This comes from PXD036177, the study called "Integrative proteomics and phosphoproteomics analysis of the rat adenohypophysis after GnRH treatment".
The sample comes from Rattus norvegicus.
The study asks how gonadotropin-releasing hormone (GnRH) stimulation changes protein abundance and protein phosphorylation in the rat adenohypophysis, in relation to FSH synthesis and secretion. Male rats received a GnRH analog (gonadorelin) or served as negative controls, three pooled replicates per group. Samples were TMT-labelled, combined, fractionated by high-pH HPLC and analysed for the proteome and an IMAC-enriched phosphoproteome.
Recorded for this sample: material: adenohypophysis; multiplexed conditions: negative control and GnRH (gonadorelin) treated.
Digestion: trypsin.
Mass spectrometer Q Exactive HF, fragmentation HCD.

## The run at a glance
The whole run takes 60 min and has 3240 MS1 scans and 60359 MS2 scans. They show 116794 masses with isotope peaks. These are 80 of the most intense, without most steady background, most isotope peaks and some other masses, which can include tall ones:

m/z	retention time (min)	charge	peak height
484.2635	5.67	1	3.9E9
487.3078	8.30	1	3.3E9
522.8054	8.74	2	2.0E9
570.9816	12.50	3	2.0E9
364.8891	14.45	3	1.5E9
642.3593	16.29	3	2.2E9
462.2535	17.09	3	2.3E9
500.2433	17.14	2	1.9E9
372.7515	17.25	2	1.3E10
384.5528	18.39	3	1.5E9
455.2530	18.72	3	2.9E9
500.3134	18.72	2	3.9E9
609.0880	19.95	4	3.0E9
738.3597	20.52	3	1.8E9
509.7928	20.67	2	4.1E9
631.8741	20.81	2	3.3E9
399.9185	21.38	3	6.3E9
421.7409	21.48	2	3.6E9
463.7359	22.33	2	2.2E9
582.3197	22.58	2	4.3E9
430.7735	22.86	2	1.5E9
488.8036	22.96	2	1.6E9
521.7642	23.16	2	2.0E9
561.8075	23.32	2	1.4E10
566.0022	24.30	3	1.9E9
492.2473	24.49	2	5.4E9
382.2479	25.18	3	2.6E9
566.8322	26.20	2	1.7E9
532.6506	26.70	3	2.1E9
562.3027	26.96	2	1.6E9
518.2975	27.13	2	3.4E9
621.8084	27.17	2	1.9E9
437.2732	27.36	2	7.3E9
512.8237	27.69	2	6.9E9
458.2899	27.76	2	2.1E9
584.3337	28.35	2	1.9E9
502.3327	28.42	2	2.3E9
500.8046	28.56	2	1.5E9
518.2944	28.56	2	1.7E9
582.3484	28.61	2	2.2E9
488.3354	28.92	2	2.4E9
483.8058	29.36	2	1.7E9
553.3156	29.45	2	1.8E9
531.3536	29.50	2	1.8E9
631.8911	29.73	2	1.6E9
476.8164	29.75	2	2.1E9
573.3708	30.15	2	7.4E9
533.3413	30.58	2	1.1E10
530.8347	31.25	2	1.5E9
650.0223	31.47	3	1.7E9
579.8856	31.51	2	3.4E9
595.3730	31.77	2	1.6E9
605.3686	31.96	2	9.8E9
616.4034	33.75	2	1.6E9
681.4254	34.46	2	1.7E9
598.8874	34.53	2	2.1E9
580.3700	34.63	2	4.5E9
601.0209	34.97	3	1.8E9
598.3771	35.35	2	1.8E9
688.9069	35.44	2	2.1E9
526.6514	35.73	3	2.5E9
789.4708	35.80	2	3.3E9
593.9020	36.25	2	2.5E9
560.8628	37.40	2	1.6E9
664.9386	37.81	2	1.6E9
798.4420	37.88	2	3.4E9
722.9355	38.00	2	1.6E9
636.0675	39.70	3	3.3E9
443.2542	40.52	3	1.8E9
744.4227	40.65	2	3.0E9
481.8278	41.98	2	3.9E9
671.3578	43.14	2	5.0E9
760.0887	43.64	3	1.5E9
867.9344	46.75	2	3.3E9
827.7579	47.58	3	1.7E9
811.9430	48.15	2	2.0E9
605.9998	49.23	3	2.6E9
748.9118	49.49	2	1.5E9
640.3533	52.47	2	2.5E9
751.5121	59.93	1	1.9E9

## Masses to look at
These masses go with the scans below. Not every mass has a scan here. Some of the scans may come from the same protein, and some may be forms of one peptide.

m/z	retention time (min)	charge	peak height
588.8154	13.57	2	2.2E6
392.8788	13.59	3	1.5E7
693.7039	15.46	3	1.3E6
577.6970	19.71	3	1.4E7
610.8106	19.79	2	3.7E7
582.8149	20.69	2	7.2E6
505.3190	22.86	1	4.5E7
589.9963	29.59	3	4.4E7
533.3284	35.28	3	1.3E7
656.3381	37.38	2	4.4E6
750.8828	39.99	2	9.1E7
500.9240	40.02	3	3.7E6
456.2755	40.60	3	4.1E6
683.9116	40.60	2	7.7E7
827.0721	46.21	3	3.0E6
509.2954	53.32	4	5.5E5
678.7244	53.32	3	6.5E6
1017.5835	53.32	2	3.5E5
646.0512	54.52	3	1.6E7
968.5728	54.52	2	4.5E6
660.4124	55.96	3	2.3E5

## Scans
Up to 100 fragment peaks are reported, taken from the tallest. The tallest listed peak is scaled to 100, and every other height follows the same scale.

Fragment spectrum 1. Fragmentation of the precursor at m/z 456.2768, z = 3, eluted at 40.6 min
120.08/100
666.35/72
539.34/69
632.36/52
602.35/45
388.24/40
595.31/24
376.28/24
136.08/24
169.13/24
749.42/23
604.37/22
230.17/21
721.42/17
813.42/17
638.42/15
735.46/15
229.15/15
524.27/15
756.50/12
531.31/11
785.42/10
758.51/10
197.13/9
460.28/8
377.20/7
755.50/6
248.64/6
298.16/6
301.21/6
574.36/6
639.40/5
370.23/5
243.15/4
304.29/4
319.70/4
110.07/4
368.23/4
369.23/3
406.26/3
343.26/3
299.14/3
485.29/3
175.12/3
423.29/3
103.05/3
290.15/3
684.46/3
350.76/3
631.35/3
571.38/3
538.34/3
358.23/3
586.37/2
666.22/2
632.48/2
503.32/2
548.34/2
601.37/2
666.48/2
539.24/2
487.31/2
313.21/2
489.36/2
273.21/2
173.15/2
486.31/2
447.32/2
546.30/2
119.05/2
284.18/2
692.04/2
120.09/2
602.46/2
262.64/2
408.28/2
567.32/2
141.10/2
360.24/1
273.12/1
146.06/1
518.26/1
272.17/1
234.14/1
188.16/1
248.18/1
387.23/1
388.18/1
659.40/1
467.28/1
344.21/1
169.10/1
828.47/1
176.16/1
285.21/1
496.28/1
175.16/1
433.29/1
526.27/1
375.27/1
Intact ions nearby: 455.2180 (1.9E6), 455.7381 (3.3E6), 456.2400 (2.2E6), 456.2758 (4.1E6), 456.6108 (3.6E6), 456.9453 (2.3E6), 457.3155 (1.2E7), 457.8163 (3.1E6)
Best match: (tmt)-ASPFPVYK(tmt) 99%
Assigned peaks: 120.08: immonium F, 136.08: immonium Y, 169.13: internal PV-28, 197.13: internal PV, 230.17: whole tag, 273.21: a1, 301.21: b1, 360.24: a2, 368.23: y4^2, 370.23: b2-18, 376.28: y1, 388.24: b2, 467.28: b3-18, 485.29: b3, 539.34: y2, 604.37: a4, 632.36: b4, 638.42: y3, 735.46: y4, 828.47: b6

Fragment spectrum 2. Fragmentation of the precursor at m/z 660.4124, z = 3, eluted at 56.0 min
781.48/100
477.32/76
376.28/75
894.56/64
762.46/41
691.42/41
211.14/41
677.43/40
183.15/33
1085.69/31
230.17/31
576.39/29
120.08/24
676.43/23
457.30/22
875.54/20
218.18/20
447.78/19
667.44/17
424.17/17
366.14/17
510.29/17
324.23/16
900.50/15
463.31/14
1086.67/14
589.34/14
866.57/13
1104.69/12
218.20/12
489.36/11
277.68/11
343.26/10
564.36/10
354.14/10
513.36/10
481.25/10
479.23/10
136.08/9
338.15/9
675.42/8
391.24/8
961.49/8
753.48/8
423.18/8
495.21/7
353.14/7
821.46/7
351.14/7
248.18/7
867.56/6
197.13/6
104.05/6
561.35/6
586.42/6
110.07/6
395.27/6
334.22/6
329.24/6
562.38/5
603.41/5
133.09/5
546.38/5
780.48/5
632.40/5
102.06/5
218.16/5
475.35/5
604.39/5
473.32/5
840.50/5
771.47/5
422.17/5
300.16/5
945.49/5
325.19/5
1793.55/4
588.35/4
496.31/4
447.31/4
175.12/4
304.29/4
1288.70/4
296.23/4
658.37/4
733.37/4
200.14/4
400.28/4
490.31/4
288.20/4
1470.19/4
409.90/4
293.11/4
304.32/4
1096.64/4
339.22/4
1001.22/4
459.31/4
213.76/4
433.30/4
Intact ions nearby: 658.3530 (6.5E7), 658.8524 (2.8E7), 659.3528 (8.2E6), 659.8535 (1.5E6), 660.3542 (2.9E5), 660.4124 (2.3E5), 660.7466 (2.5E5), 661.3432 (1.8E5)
Best match: (tmt)-GLGPLNIPLLADVTK(tmt) 90%
Assigned peaks: 183.15: internal PL-28, 211.14: internal PL, 230.17: whole tag, 300.16: internal LAD, 324.23: internal IPL, 325.19: internal PLN, 376.28: y1, 395.27: internal PLLA, 400.28: b2, 457.30: b3, 459.31: y2-18, 477.32: y2, 510.29: internal PLLAD, 576.39: y3, 667.44: b5, 691.42: y4, 753.48: a6, 762.46: y5, 781.48: b6, 866.57: a7, 875.54: y6, 894.56: b7, 1085.69: y8, 1104.69: b9

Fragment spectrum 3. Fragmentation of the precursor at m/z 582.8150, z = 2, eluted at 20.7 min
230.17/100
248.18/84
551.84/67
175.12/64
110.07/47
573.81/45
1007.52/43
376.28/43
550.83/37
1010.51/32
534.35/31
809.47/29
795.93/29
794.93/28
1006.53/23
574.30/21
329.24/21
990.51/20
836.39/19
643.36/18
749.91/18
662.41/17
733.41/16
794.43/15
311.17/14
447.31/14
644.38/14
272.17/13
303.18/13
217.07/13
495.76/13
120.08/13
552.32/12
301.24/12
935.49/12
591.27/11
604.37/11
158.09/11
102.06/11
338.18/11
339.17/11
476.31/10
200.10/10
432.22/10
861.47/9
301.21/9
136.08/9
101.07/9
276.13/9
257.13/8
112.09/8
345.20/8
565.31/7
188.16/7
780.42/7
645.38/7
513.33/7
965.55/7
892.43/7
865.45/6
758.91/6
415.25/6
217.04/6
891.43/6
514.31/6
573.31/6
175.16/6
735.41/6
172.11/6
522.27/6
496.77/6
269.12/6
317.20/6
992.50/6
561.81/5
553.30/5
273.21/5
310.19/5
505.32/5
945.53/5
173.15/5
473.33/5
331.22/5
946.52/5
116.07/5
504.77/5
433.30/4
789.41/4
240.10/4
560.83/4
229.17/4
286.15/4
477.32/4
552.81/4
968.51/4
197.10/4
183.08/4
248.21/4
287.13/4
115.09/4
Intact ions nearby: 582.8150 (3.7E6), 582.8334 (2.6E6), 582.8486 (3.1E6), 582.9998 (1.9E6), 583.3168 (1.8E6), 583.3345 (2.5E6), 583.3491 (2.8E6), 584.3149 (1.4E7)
Best match: (tmt)-VFQEQER 95%
Assigned peaks: 101.07: immonium Q, 102.06: immonium E, 112.09: immonium R-17, 120.08: immonium F, 158.09: y1-17, 175.12: y1, 230.17: whole tag, 286.15: y2-18, 287.13: y2-17, 301.24: a1, 329.24: b1, 432.22: y3, 476.31: b2, 573.81: prec-18^2, 574.30: prec-17^2, 604.37: b3, 733.41: b4, 836.39: y6, 861.47: b5, 990.51: b6

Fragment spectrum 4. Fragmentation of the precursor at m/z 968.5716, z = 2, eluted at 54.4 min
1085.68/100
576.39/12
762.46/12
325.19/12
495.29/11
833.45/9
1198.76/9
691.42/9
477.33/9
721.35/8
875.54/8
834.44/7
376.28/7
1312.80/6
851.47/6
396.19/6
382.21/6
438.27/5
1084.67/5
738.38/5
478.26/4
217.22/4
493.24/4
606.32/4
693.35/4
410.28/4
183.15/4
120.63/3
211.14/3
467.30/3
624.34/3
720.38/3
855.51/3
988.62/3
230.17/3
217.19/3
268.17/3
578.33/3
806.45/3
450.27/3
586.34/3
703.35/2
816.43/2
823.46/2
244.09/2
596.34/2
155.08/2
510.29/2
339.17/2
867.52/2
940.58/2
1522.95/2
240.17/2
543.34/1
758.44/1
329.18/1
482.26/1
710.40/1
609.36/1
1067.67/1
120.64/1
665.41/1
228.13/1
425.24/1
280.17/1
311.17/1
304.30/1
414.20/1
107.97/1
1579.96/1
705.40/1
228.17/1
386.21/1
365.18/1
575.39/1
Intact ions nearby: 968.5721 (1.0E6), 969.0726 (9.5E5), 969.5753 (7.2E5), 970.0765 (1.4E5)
Relative to scan 2, this peptide measures about 43.09 Da lighter. Shared peaks include that scan's y1, y2, y3, y4, y5, y6 and y8. Shifted by that mass: scan 2's b3 to 414.20 (b5 here), b5 to 624.34 (b7 here), b6 to 738.38 (b8 here), b7 to 851.47 (b9 here).
Best match: EGGLGPLNIPLLADVTK(tmt) 99%
Assigned peaks: 155.08: internal GP, 183.15: internal PL-28, 211.14: internal PL, 228.13: internal LN, 230.17: whole tag, 244.09: b3, 268.17: internal LGP, 325.19: internal PLN, 339.17: b4-18, 376.28: y1, 382.21: internal GPLN, 386.21: a5, 396.19: b5-18, 414.20: b5, 438.27: internal PLNI, 477.33: y2, 493.24: b6-18, 510.29: internal PLLAD, 543.34: y8^2, 576.39: y3, 596.34: a7, 606.32: b7-18, 624.34: b7, 691.42: y4, 720.38: b8-18, 721.35: b8-17, 738.38: b8, 762.46: y5, 823.46: a9, 833.45: b9-18, 834.44: b9-17, 851.47: b9, 875.54: y6, 988.62: y7, 1067.67: y8-18, 1085.68: y8, 1198.76: y9, 1312.80: y10, 1522.95: y12, 1579.96: y13

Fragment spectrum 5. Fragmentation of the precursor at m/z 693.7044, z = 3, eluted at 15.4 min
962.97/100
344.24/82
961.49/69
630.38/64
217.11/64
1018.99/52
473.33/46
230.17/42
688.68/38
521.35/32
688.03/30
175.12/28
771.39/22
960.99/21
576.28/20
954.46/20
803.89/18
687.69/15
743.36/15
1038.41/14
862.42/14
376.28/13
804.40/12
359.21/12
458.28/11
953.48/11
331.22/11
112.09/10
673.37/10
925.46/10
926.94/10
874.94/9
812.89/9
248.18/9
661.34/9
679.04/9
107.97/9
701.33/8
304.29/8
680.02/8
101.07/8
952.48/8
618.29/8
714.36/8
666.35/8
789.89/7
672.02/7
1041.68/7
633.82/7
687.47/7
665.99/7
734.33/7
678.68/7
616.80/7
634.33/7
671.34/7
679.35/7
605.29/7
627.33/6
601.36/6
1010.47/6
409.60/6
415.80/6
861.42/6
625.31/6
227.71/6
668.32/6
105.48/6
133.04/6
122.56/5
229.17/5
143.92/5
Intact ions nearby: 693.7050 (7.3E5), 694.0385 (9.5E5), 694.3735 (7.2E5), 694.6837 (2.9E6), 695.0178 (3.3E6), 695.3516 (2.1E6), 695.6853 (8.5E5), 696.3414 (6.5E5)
Best match: (tmt)-TC(cam)NEGSC(cam)PNK(tmt)PK(tmt) 99%
Assigned peaks: 133.04: immonium C(cam), 230.17: whole tag, 331.22: b1, 376.28: y1, 415.80: y3^2, 473.33: y2, 521.35: y5^2, 601.36: y6^2, 605.29: b3, 687.69: prec-18^3, 688.03: prec-17^3, 734.33: b4, 803.89: b10^2, 874.94: y11^2, 1038.41: b7, 1041.68: y5

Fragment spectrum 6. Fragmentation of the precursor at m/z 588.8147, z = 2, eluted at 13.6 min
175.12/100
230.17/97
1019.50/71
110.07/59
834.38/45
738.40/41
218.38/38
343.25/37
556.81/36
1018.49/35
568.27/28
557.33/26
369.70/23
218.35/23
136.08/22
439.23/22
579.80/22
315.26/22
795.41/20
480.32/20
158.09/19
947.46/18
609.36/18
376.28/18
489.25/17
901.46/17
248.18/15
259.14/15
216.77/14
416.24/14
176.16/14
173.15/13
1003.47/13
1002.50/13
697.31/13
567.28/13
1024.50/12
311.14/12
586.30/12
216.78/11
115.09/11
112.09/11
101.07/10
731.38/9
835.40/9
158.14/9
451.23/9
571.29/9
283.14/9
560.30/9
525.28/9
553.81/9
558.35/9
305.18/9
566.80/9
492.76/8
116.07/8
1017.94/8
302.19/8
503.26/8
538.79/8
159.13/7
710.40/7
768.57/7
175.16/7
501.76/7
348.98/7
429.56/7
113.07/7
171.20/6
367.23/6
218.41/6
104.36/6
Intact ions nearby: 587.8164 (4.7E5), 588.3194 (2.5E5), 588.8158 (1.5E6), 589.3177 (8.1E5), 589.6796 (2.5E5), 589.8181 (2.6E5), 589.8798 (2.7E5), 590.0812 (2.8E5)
Best match: (tmt)-LHEEYTR 99%
Assigned peaks: 110.07: immonium H, 112.09: immonium R-17, 136.08: immonium Y, 158.09: y1-17, 175.12: y1, 230.17: whole tag, 259.14: y2-17, 315.26: a1, 343.25: b1, 369.70: b4^2, 439.23: y3, 451.23: b5^2, 480.32: b2, 492.76: b6-18^2, 501.76: b6^2, 568.27: y4, 579.80: prec-18^2, 609.36: b3, 697.31: y5, 710.40: a4, 738.40: b4, 834.38: y6, 901.46: b5, 1002.50: b6

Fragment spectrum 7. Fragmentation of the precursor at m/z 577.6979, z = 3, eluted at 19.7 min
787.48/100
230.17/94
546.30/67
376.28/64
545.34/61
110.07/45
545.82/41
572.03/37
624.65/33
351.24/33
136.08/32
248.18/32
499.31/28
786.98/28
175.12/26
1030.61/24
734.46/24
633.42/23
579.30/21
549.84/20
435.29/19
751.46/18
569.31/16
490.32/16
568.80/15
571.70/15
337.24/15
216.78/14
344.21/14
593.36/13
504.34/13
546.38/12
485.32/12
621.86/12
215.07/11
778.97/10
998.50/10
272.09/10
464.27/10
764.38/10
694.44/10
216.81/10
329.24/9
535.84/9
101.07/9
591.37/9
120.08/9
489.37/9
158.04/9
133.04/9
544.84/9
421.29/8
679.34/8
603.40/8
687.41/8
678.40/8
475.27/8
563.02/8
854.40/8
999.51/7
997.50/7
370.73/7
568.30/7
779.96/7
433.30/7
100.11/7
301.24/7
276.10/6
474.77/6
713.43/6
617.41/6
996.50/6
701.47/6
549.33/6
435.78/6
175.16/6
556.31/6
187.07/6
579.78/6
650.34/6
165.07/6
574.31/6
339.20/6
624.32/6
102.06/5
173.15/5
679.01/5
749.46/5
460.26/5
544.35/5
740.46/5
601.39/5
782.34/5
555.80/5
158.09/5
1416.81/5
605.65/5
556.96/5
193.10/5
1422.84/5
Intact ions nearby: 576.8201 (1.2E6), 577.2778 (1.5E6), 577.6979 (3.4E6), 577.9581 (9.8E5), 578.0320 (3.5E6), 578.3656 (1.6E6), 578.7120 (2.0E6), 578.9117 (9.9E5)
Best match: (tmt)-NK(tmt)PAQTSGLK(tmt) 99%
Assigned peaks: 101.07: immonium Q, 230.17: whole tag, 344.21: b1, 351.24: b2^2, 376.28: y1, 435.29: b4^2, 489.37: y2, 490.32: b5-18^2, 499.31: b5^2, 546.38: y3, 549.84: b6^2, 571.70: prec-18^3, 572.03: prec-17^3, 593.36: b7^2, 621.86: b8^2, 633.42: y4, 678.40: b9^2, 694.44: y9^2, 701.47: b2, 734.46: y5, 1030.61: y8

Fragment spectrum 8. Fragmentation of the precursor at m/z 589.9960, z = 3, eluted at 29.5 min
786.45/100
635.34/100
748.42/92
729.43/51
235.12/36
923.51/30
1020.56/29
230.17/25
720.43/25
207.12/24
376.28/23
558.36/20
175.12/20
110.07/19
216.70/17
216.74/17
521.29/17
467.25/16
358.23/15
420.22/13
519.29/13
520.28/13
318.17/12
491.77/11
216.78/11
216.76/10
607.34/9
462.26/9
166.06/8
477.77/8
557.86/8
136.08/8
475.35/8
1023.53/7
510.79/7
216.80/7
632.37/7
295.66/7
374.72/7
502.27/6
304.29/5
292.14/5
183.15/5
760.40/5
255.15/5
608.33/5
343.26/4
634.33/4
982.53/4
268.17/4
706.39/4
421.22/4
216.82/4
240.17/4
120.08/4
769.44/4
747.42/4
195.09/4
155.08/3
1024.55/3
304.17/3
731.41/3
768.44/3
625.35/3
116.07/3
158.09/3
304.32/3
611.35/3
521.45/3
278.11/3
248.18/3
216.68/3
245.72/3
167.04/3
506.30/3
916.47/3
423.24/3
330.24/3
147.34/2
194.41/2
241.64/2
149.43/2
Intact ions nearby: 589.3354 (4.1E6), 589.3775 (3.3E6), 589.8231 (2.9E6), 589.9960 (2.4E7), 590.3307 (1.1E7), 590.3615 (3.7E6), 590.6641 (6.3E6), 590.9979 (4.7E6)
Best match: (tmt)-QYNIPHGPIVGSTR 99%
Assigned peaks: 110.07: immonium H, 136.08: immonium Y, 155.08: internal GP, 158.09: y1-17, 175.12: y1, 195.09: internal HG, 207.12: internal PH-28, 230.17: whole tag, 235.12: internal PH, 268.17: internal GPI, 278.11: internal YN, 292.14: internal PHG, 330.24: a1, 358.23: b1, 420.22: y4, 462.26: y9^2, 491.77: b6^2, 502.27: y10-17^2, 510.79: y10^2, 519.29: y5, 520.28: b7^2, 521.29: b2, 607.34: a3, 625.35: b9^2, 632.37: y6, 635.34: b3, 720.43: a4, 729.43: y7, 748.42: b4, 768.44: y8-18, 786.45: y8, 923.51: y9, 982.53: b6, 1020.56: y10

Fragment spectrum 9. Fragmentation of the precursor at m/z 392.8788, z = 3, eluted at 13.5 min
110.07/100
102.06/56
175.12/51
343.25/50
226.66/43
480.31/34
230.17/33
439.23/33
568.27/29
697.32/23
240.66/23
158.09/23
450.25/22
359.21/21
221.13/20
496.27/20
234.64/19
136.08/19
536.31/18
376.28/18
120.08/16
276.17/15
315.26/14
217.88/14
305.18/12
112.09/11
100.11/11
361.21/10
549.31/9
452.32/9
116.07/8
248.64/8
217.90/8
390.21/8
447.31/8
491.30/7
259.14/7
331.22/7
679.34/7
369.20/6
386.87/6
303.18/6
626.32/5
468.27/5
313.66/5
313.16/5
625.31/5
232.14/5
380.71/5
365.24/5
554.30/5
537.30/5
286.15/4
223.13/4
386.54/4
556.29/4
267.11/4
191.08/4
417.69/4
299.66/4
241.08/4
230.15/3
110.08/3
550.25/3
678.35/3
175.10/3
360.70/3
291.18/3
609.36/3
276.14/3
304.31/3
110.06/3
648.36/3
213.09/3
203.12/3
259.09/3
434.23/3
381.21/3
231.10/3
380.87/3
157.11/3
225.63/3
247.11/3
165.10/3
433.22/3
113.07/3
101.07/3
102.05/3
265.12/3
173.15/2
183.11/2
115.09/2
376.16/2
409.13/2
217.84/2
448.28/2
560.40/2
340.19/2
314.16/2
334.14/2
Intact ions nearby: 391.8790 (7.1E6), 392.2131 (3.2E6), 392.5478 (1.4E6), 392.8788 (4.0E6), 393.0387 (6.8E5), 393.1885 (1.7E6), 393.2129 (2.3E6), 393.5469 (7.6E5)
The same neutral mass as scan 6, in a different charge state and at about the same time. Recurring here: scan 6's b1, b2, b3, y1, y3, y4 and y5.
Best match: (tmt)-LHEEYTR 99%
Assigned peaks: 102.06: immonium E, 110.07: immonium H, 112.09: immonium R-17, 136.08: immonium Y, 157.11: y1-18, 158.09: y1-17, 175.12: y1, 230.17: whole tag, 231.10: internal EE-28, 240.66: b2^2, 241.08: internal EE-18, 247.11: internal YT-18, 259.09: internal EE, 259.14: y2-17, 265.12: internal YT, 267.11: internal HE, 276.17: y2, 305.18: b3^2, 315.26: a1, 343.25: b1, 360.70: b4-18^2, 386.87: prec-18^3, 417.69: y6^2, 439.23: y3, 452.32: a2, 480.31: b2, 568.27: y4, 609.36: b3, 697.32: y5

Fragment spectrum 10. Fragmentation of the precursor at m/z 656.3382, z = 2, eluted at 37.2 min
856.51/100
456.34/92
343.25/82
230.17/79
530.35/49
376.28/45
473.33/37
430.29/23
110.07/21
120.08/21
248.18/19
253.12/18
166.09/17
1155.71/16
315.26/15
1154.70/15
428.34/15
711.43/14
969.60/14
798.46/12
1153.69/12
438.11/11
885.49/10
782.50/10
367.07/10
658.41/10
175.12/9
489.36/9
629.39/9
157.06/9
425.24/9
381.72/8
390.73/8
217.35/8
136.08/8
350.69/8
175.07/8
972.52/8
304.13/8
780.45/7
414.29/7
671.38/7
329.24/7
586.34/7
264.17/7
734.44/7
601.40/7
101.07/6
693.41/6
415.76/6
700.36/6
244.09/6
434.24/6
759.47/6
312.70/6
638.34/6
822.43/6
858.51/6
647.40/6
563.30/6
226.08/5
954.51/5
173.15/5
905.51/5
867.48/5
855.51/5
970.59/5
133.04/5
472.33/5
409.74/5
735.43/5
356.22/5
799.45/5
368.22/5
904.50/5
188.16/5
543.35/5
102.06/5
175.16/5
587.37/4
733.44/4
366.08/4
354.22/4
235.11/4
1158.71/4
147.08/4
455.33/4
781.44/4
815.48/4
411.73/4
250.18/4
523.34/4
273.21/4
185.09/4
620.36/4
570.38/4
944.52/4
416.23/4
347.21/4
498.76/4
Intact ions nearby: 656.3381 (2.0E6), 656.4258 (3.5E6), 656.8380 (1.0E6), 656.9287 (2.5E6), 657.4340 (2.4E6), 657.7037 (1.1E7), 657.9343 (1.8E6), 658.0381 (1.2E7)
Best match: (tmt)-LSPPSSSSSSF 99%
Assigned peaks: 120.08: immonium F, 166.09: y1, 230.17: whole tag, 235.11: y2-18, 253.12: y2, 315.26: a1, 343.25: b1, 430.29: b2, 693.41: b5-18, 780.45: b6-18, 798.46: b6, 867.48: b7-18, 885.49: b7, 944.52: a8, 954.51: b8-18, 972.52: b8

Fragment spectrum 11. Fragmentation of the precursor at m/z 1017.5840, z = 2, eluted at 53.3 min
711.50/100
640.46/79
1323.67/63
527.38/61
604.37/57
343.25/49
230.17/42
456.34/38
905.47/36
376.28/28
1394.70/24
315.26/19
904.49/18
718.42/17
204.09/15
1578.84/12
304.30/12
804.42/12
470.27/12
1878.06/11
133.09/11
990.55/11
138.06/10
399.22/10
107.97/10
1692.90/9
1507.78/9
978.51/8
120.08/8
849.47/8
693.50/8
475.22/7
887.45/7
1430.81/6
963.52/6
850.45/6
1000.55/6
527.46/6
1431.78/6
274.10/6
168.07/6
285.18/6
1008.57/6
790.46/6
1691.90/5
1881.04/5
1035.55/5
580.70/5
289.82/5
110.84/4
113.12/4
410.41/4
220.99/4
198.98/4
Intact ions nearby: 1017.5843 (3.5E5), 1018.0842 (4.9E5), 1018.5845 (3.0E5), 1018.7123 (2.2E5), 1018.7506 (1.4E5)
Best match: (tmt)-ILALAPTFEMNPMK(tmt) 99%
Assigned peaks: 120.08: immonium F, 230.17: whole tag, 315.26: a1, 343.25: b1, 376.28: y1, 456.34: b2, 475.22: internal PTFE, 527.38: b3, 604.37: y3, 640.46: b4, 693.50: b5-18, 711.50: b5, 718.42: y4, 978.51: y6, 1008.57: prec-18^2, 1323.67: y9, 1394.70: y10, 1430.81: b11, 1507.78: y11, 1578.84: y12, 1691.90: y13, 1692.90: y13 iso1

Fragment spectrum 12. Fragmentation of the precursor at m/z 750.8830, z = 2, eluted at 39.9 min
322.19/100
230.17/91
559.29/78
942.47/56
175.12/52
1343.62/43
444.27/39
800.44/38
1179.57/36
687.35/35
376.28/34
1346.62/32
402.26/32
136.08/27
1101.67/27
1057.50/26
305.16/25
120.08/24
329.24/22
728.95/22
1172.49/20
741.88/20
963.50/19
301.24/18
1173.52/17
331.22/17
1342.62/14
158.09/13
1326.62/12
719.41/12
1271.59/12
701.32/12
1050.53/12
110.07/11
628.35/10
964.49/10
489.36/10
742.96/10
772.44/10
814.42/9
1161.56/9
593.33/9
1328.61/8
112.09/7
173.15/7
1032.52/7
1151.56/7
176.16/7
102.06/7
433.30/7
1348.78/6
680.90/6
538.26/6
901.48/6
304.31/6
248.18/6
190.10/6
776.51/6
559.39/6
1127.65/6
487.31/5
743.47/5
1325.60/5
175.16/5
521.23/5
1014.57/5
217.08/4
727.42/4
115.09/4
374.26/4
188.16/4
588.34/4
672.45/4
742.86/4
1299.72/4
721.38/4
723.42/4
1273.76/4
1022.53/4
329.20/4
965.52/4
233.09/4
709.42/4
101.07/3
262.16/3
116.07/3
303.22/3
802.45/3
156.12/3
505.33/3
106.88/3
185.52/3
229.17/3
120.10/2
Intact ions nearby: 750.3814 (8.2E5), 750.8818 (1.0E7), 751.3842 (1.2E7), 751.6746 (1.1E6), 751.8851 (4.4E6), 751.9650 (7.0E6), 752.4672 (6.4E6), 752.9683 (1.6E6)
Best match: (tmt)-VDDQIYSEFR 99%
Assigned peaks: 101.07: immonium Q, 102.06: immonium E, 112.09: immonium R-17, 120.08: immonium F, 136.08: immonium Y, 158.09: y1-17, 175.12: y1, 217.08: internal SE, 230.17: whole tag, 301.24: a1, 305.16: y2-17, 322.19: y2, 329.24: b1, 444.27: b2, 521.23: y4-17, 538.26: y4, 559.29: b3, 687.35: b4, 701.32: y5, 741.88: prec-18^2, 772.44: a5, 800.44: b5, 814.42: y6, 942.47: y7, 963.50: b6, 1032.52: b7-18, 1050.53: b7, 1057.50: y8, 1161.56: b8-18, 1179.57: b8

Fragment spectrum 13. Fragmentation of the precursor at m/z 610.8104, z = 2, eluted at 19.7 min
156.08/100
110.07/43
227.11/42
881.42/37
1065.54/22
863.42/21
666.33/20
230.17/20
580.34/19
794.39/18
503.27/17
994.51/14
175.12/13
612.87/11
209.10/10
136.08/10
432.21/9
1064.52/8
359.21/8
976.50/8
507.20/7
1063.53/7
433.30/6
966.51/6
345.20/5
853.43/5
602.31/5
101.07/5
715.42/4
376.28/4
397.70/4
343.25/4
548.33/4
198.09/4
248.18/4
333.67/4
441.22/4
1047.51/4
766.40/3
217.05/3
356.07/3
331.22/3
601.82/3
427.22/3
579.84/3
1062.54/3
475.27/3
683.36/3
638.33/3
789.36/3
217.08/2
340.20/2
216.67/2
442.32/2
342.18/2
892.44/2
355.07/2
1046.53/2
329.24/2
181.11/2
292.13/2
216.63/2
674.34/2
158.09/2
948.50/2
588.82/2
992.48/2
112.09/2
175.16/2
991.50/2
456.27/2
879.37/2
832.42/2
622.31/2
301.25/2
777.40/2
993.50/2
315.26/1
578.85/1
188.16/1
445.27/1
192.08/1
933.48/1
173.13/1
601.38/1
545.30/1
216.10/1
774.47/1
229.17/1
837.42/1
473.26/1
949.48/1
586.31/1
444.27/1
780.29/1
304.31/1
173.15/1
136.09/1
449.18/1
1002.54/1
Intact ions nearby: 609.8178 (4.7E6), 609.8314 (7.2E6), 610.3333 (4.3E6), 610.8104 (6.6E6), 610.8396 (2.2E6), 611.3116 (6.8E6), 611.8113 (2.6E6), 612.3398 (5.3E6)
Best match: (tmt)-DSAYQSIAH 99%
Assigned peaks: 101.07: immonium Q, 110.07: immonium H, 136.08: immonium Y, 156.08: y1, 198.09: internal QS-18, 209.10: y2-18, 216.10: internal QS, 227.11: y2, 230.17: whole tag, 292.13: internal YQ, 340.20: y3, 345.20: b1, 475.27: a3, 503.27: b3, 638.33: a4, 666.33: b4, 766.40: a5, 794.39: b5, 853.43: a6, 863.42: b6-18, 881.42: b6, 966.51: a7, 976.50: b7-18, 994.51: b7, 1065.54: b8

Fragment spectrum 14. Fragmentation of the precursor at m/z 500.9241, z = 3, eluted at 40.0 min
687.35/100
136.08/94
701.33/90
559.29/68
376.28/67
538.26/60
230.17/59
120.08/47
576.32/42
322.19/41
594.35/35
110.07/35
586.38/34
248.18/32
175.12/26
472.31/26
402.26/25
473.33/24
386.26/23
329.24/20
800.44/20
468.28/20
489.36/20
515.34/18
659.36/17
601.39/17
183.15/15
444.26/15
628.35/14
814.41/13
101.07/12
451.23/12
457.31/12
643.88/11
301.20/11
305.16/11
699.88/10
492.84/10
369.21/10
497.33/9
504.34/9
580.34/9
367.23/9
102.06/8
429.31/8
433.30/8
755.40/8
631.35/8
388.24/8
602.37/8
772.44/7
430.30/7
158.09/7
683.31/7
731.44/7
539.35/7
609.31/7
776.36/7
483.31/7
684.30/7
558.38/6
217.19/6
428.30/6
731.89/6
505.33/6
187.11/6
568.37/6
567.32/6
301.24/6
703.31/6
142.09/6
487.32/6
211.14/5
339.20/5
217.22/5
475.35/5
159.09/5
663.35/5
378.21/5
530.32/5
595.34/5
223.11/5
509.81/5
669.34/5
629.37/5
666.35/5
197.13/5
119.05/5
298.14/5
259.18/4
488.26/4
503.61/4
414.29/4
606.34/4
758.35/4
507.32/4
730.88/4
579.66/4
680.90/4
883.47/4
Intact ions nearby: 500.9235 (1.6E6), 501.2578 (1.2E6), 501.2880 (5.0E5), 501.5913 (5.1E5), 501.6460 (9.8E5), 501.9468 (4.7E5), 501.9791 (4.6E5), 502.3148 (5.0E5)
The same neutral mass as scan 12, at another charge and at about the same time. Recurring here: scan 12's b3, b4, b5, y1, y2, y4, y5 and y6.
Best match: (tmt)-VDDQIYSEFR 99%
Assigned peaks: 101.07: immonium Q, 102.06: immonium E, 120.08: immonium F, 136.08: immonium Y, 158.09: y1-17, 175.12: y1, 230.17: whole tag, 301.24: a1, 305.16: y2-17, 322.19: y2, 329.24: b1, 444.26: b2, 451.23: y3, 538.26: y4, 559.29: b3, 659.36: a4, 669.34: b4-18, 683.31: y5-18, 684.30: y5-17, 687.35: b4, 701.33: y5, 772.44: a5, 800.44: b5, 814.41: y6

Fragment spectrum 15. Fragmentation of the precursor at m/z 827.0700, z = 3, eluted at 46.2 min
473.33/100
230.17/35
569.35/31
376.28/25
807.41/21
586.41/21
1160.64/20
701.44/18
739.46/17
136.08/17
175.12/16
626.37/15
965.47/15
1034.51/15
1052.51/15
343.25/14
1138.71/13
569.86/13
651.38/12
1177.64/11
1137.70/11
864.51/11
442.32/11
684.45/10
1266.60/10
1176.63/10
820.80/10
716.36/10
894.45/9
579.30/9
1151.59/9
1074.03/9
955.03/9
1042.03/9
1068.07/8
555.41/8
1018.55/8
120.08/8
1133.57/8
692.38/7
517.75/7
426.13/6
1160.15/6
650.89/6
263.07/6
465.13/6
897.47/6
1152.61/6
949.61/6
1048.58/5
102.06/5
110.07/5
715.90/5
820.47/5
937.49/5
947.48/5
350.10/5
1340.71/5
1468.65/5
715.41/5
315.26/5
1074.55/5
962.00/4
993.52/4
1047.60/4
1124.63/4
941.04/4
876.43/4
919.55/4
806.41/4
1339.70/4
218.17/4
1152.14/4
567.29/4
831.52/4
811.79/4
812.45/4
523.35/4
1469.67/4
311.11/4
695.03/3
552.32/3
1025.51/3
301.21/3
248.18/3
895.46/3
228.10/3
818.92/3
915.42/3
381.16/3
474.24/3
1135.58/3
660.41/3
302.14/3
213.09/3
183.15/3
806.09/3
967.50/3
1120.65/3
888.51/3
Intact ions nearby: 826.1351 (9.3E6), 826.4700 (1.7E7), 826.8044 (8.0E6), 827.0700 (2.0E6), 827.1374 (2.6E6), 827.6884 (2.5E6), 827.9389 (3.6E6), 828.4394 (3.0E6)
Best match: (tmt)-FSDLDSASVDSDM(ox)YDLPK(tmt) 99%
Assigned peaks: 120.08: immonium F, 136.08: immonium Y, 230.17: whole tag, 302.14: internal SVD, 350.10: internal SDM(ox), 376.28: y1, 426.13: internal DM(ox)Y, 465.13: internal DSDM(ox), 473.33: y2, 579.30: b3, 586.41: y3, 692.38: b4, 701.44: y4, 807.41: b5, 864.51: y5, 876.43: b6-18, 894.45: b6, 947.48: b7-18, 965.47: b7, 993.52: y6-18, 1034.51: b8-18, 1052.51: b8, 1133.57: b9-18, 1266.60: b10
Likely co-fragmented peptide: (tmt)-LVIEFSEEYPNK(tmt)PPTVR (3+), giving 175.12: y1, 442.32: b2, 555.41: b3, 684.45: b4, 831.52: b5, 1137.70: y8, 1176.63: b8, 1339.70: b9

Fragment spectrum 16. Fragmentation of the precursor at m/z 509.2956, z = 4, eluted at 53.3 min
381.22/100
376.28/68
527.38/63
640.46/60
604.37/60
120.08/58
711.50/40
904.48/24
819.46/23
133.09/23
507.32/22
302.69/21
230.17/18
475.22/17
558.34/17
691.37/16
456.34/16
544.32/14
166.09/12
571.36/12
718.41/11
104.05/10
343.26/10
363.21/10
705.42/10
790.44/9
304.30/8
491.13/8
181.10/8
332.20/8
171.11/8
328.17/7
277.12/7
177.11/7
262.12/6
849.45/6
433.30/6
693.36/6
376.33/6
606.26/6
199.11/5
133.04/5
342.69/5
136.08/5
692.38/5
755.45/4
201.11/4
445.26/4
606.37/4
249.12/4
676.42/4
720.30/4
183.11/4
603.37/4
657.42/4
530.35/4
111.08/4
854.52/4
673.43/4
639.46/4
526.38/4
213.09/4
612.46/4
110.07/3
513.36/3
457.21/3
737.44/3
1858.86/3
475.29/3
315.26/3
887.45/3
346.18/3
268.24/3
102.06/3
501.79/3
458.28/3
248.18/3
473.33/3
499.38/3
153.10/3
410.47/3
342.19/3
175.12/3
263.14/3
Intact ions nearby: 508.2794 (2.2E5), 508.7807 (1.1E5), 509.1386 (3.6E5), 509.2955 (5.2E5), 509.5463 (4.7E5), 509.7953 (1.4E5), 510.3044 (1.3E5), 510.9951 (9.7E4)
The same neutral mass as scan 11, at another charge and at about the same time. Recurring here: that scan's b1, b2, b3, b4, b5, y1, y3 and y4.
Best match: (tmt)-ILALAPTFEMNPMK(tmt) 99%
Assigned peaks: 102.06: immonium E, 104.05: immonium M, 120.08: immonium F, 171.11: internal PT-28, 181.10: internal PT-18, 199.11: internal PT, 230.17: whole tag, 249.12: internal TF, 277.12: internal FE, 302.69: y3^2, 315.26: a1, 328.17: internal PTF-18, 343.26: b1, 346.18: internal PTF, 376.28: y1, 456.34: b2, 475.22: internal PTFE, 499.38: a3, 507.32: y2, 527.38: b3, 604.37: y3, 606.26: internal PTFEM, 640.46: b4, 711.50: b5, 718.41: y4, 720.30: internal PTFEMN, 849.45: y5

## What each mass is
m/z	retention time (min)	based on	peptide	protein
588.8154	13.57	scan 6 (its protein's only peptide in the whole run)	(tmt)-LHEEYTR	Med16 (rests on one peptide)
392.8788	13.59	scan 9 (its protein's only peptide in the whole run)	(tmt)-LHEEYTR	Med16 (rests on one peptide)
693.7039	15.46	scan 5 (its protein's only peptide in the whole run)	(tmt)-TC(cam)NEGSC(cam)PNK(tmt)PK(tmt)	Nktr (rests on one peptide)
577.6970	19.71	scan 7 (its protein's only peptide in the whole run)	(tmt)-NK(tmt)PAQTSGLK(tmt)	Ggcx (rests on one peptide)
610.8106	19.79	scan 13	(tmt)-DSAYQSIAH	Emd
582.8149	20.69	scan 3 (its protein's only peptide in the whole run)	(tmt)-VFQEQER	Nfrkb (rests on one peptide)
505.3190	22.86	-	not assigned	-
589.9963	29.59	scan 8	(tmt)-QYNIPHGPIVGSTR	Emd
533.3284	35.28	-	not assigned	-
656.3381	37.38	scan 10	(tmt)-LSPPSSSSSSF	Emd
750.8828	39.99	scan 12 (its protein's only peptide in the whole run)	(tmt)-VDDQIYSEFR	Pbdc1 (rests on one peptide)
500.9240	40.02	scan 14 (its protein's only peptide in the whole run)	(tmt)-VDDQIYSEFR	Pbdc1 (rests on one peptide)
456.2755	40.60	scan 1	(tmt)-ASPFPVYK(tmt)	Cntn1
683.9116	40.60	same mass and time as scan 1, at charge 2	(tmt)-ASPFPVYK(tmt)	Cntn1
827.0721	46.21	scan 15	(tmt)-FSDLDSASVDSDM(ox)YDLPK(tmt)	Emd
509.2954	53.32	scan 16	(tmt)-ILALAPTFEMNPMK(tmt)	Cntn1
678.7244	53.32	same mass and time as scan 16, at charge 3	(tmt)-ILALAPTFEMNPMK(tmt)	Cntn1
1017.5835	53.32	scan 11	(tmt)-ILALAPTFEMNPMK(tmt)	Cntn1
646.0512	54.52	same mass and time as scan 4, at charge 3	EGGLGPLNIPLLADVTK(tmt)	Prdx2
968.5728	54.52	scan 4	EGGLGPLNIPLLADVTK(tmt)	Prdx2
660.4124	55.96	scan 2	(tmt)-GLGPLNIPLLADVTK(tmt)	Prdx2

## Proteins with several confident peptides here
- Scans 1, 11 and 16: 2 peptides of Contactin-1 (Cntn1, Q63198). These scans cover residues 69-76 and 408-421 of its 1021 residues.
- Scans 2 and 4: 2 peptides of Peroxiredoxin-2 (Prdx2, P35704). These scans cover residues 93-109 of its 198 residues.
- Scans 8, 10, 13 and 15: 4 peptides of Emd protein (Emd, A0A0G2KAZ3). These scans cover residues 18-31, 48-58, 62-79 and 159-167 of its 260 residues.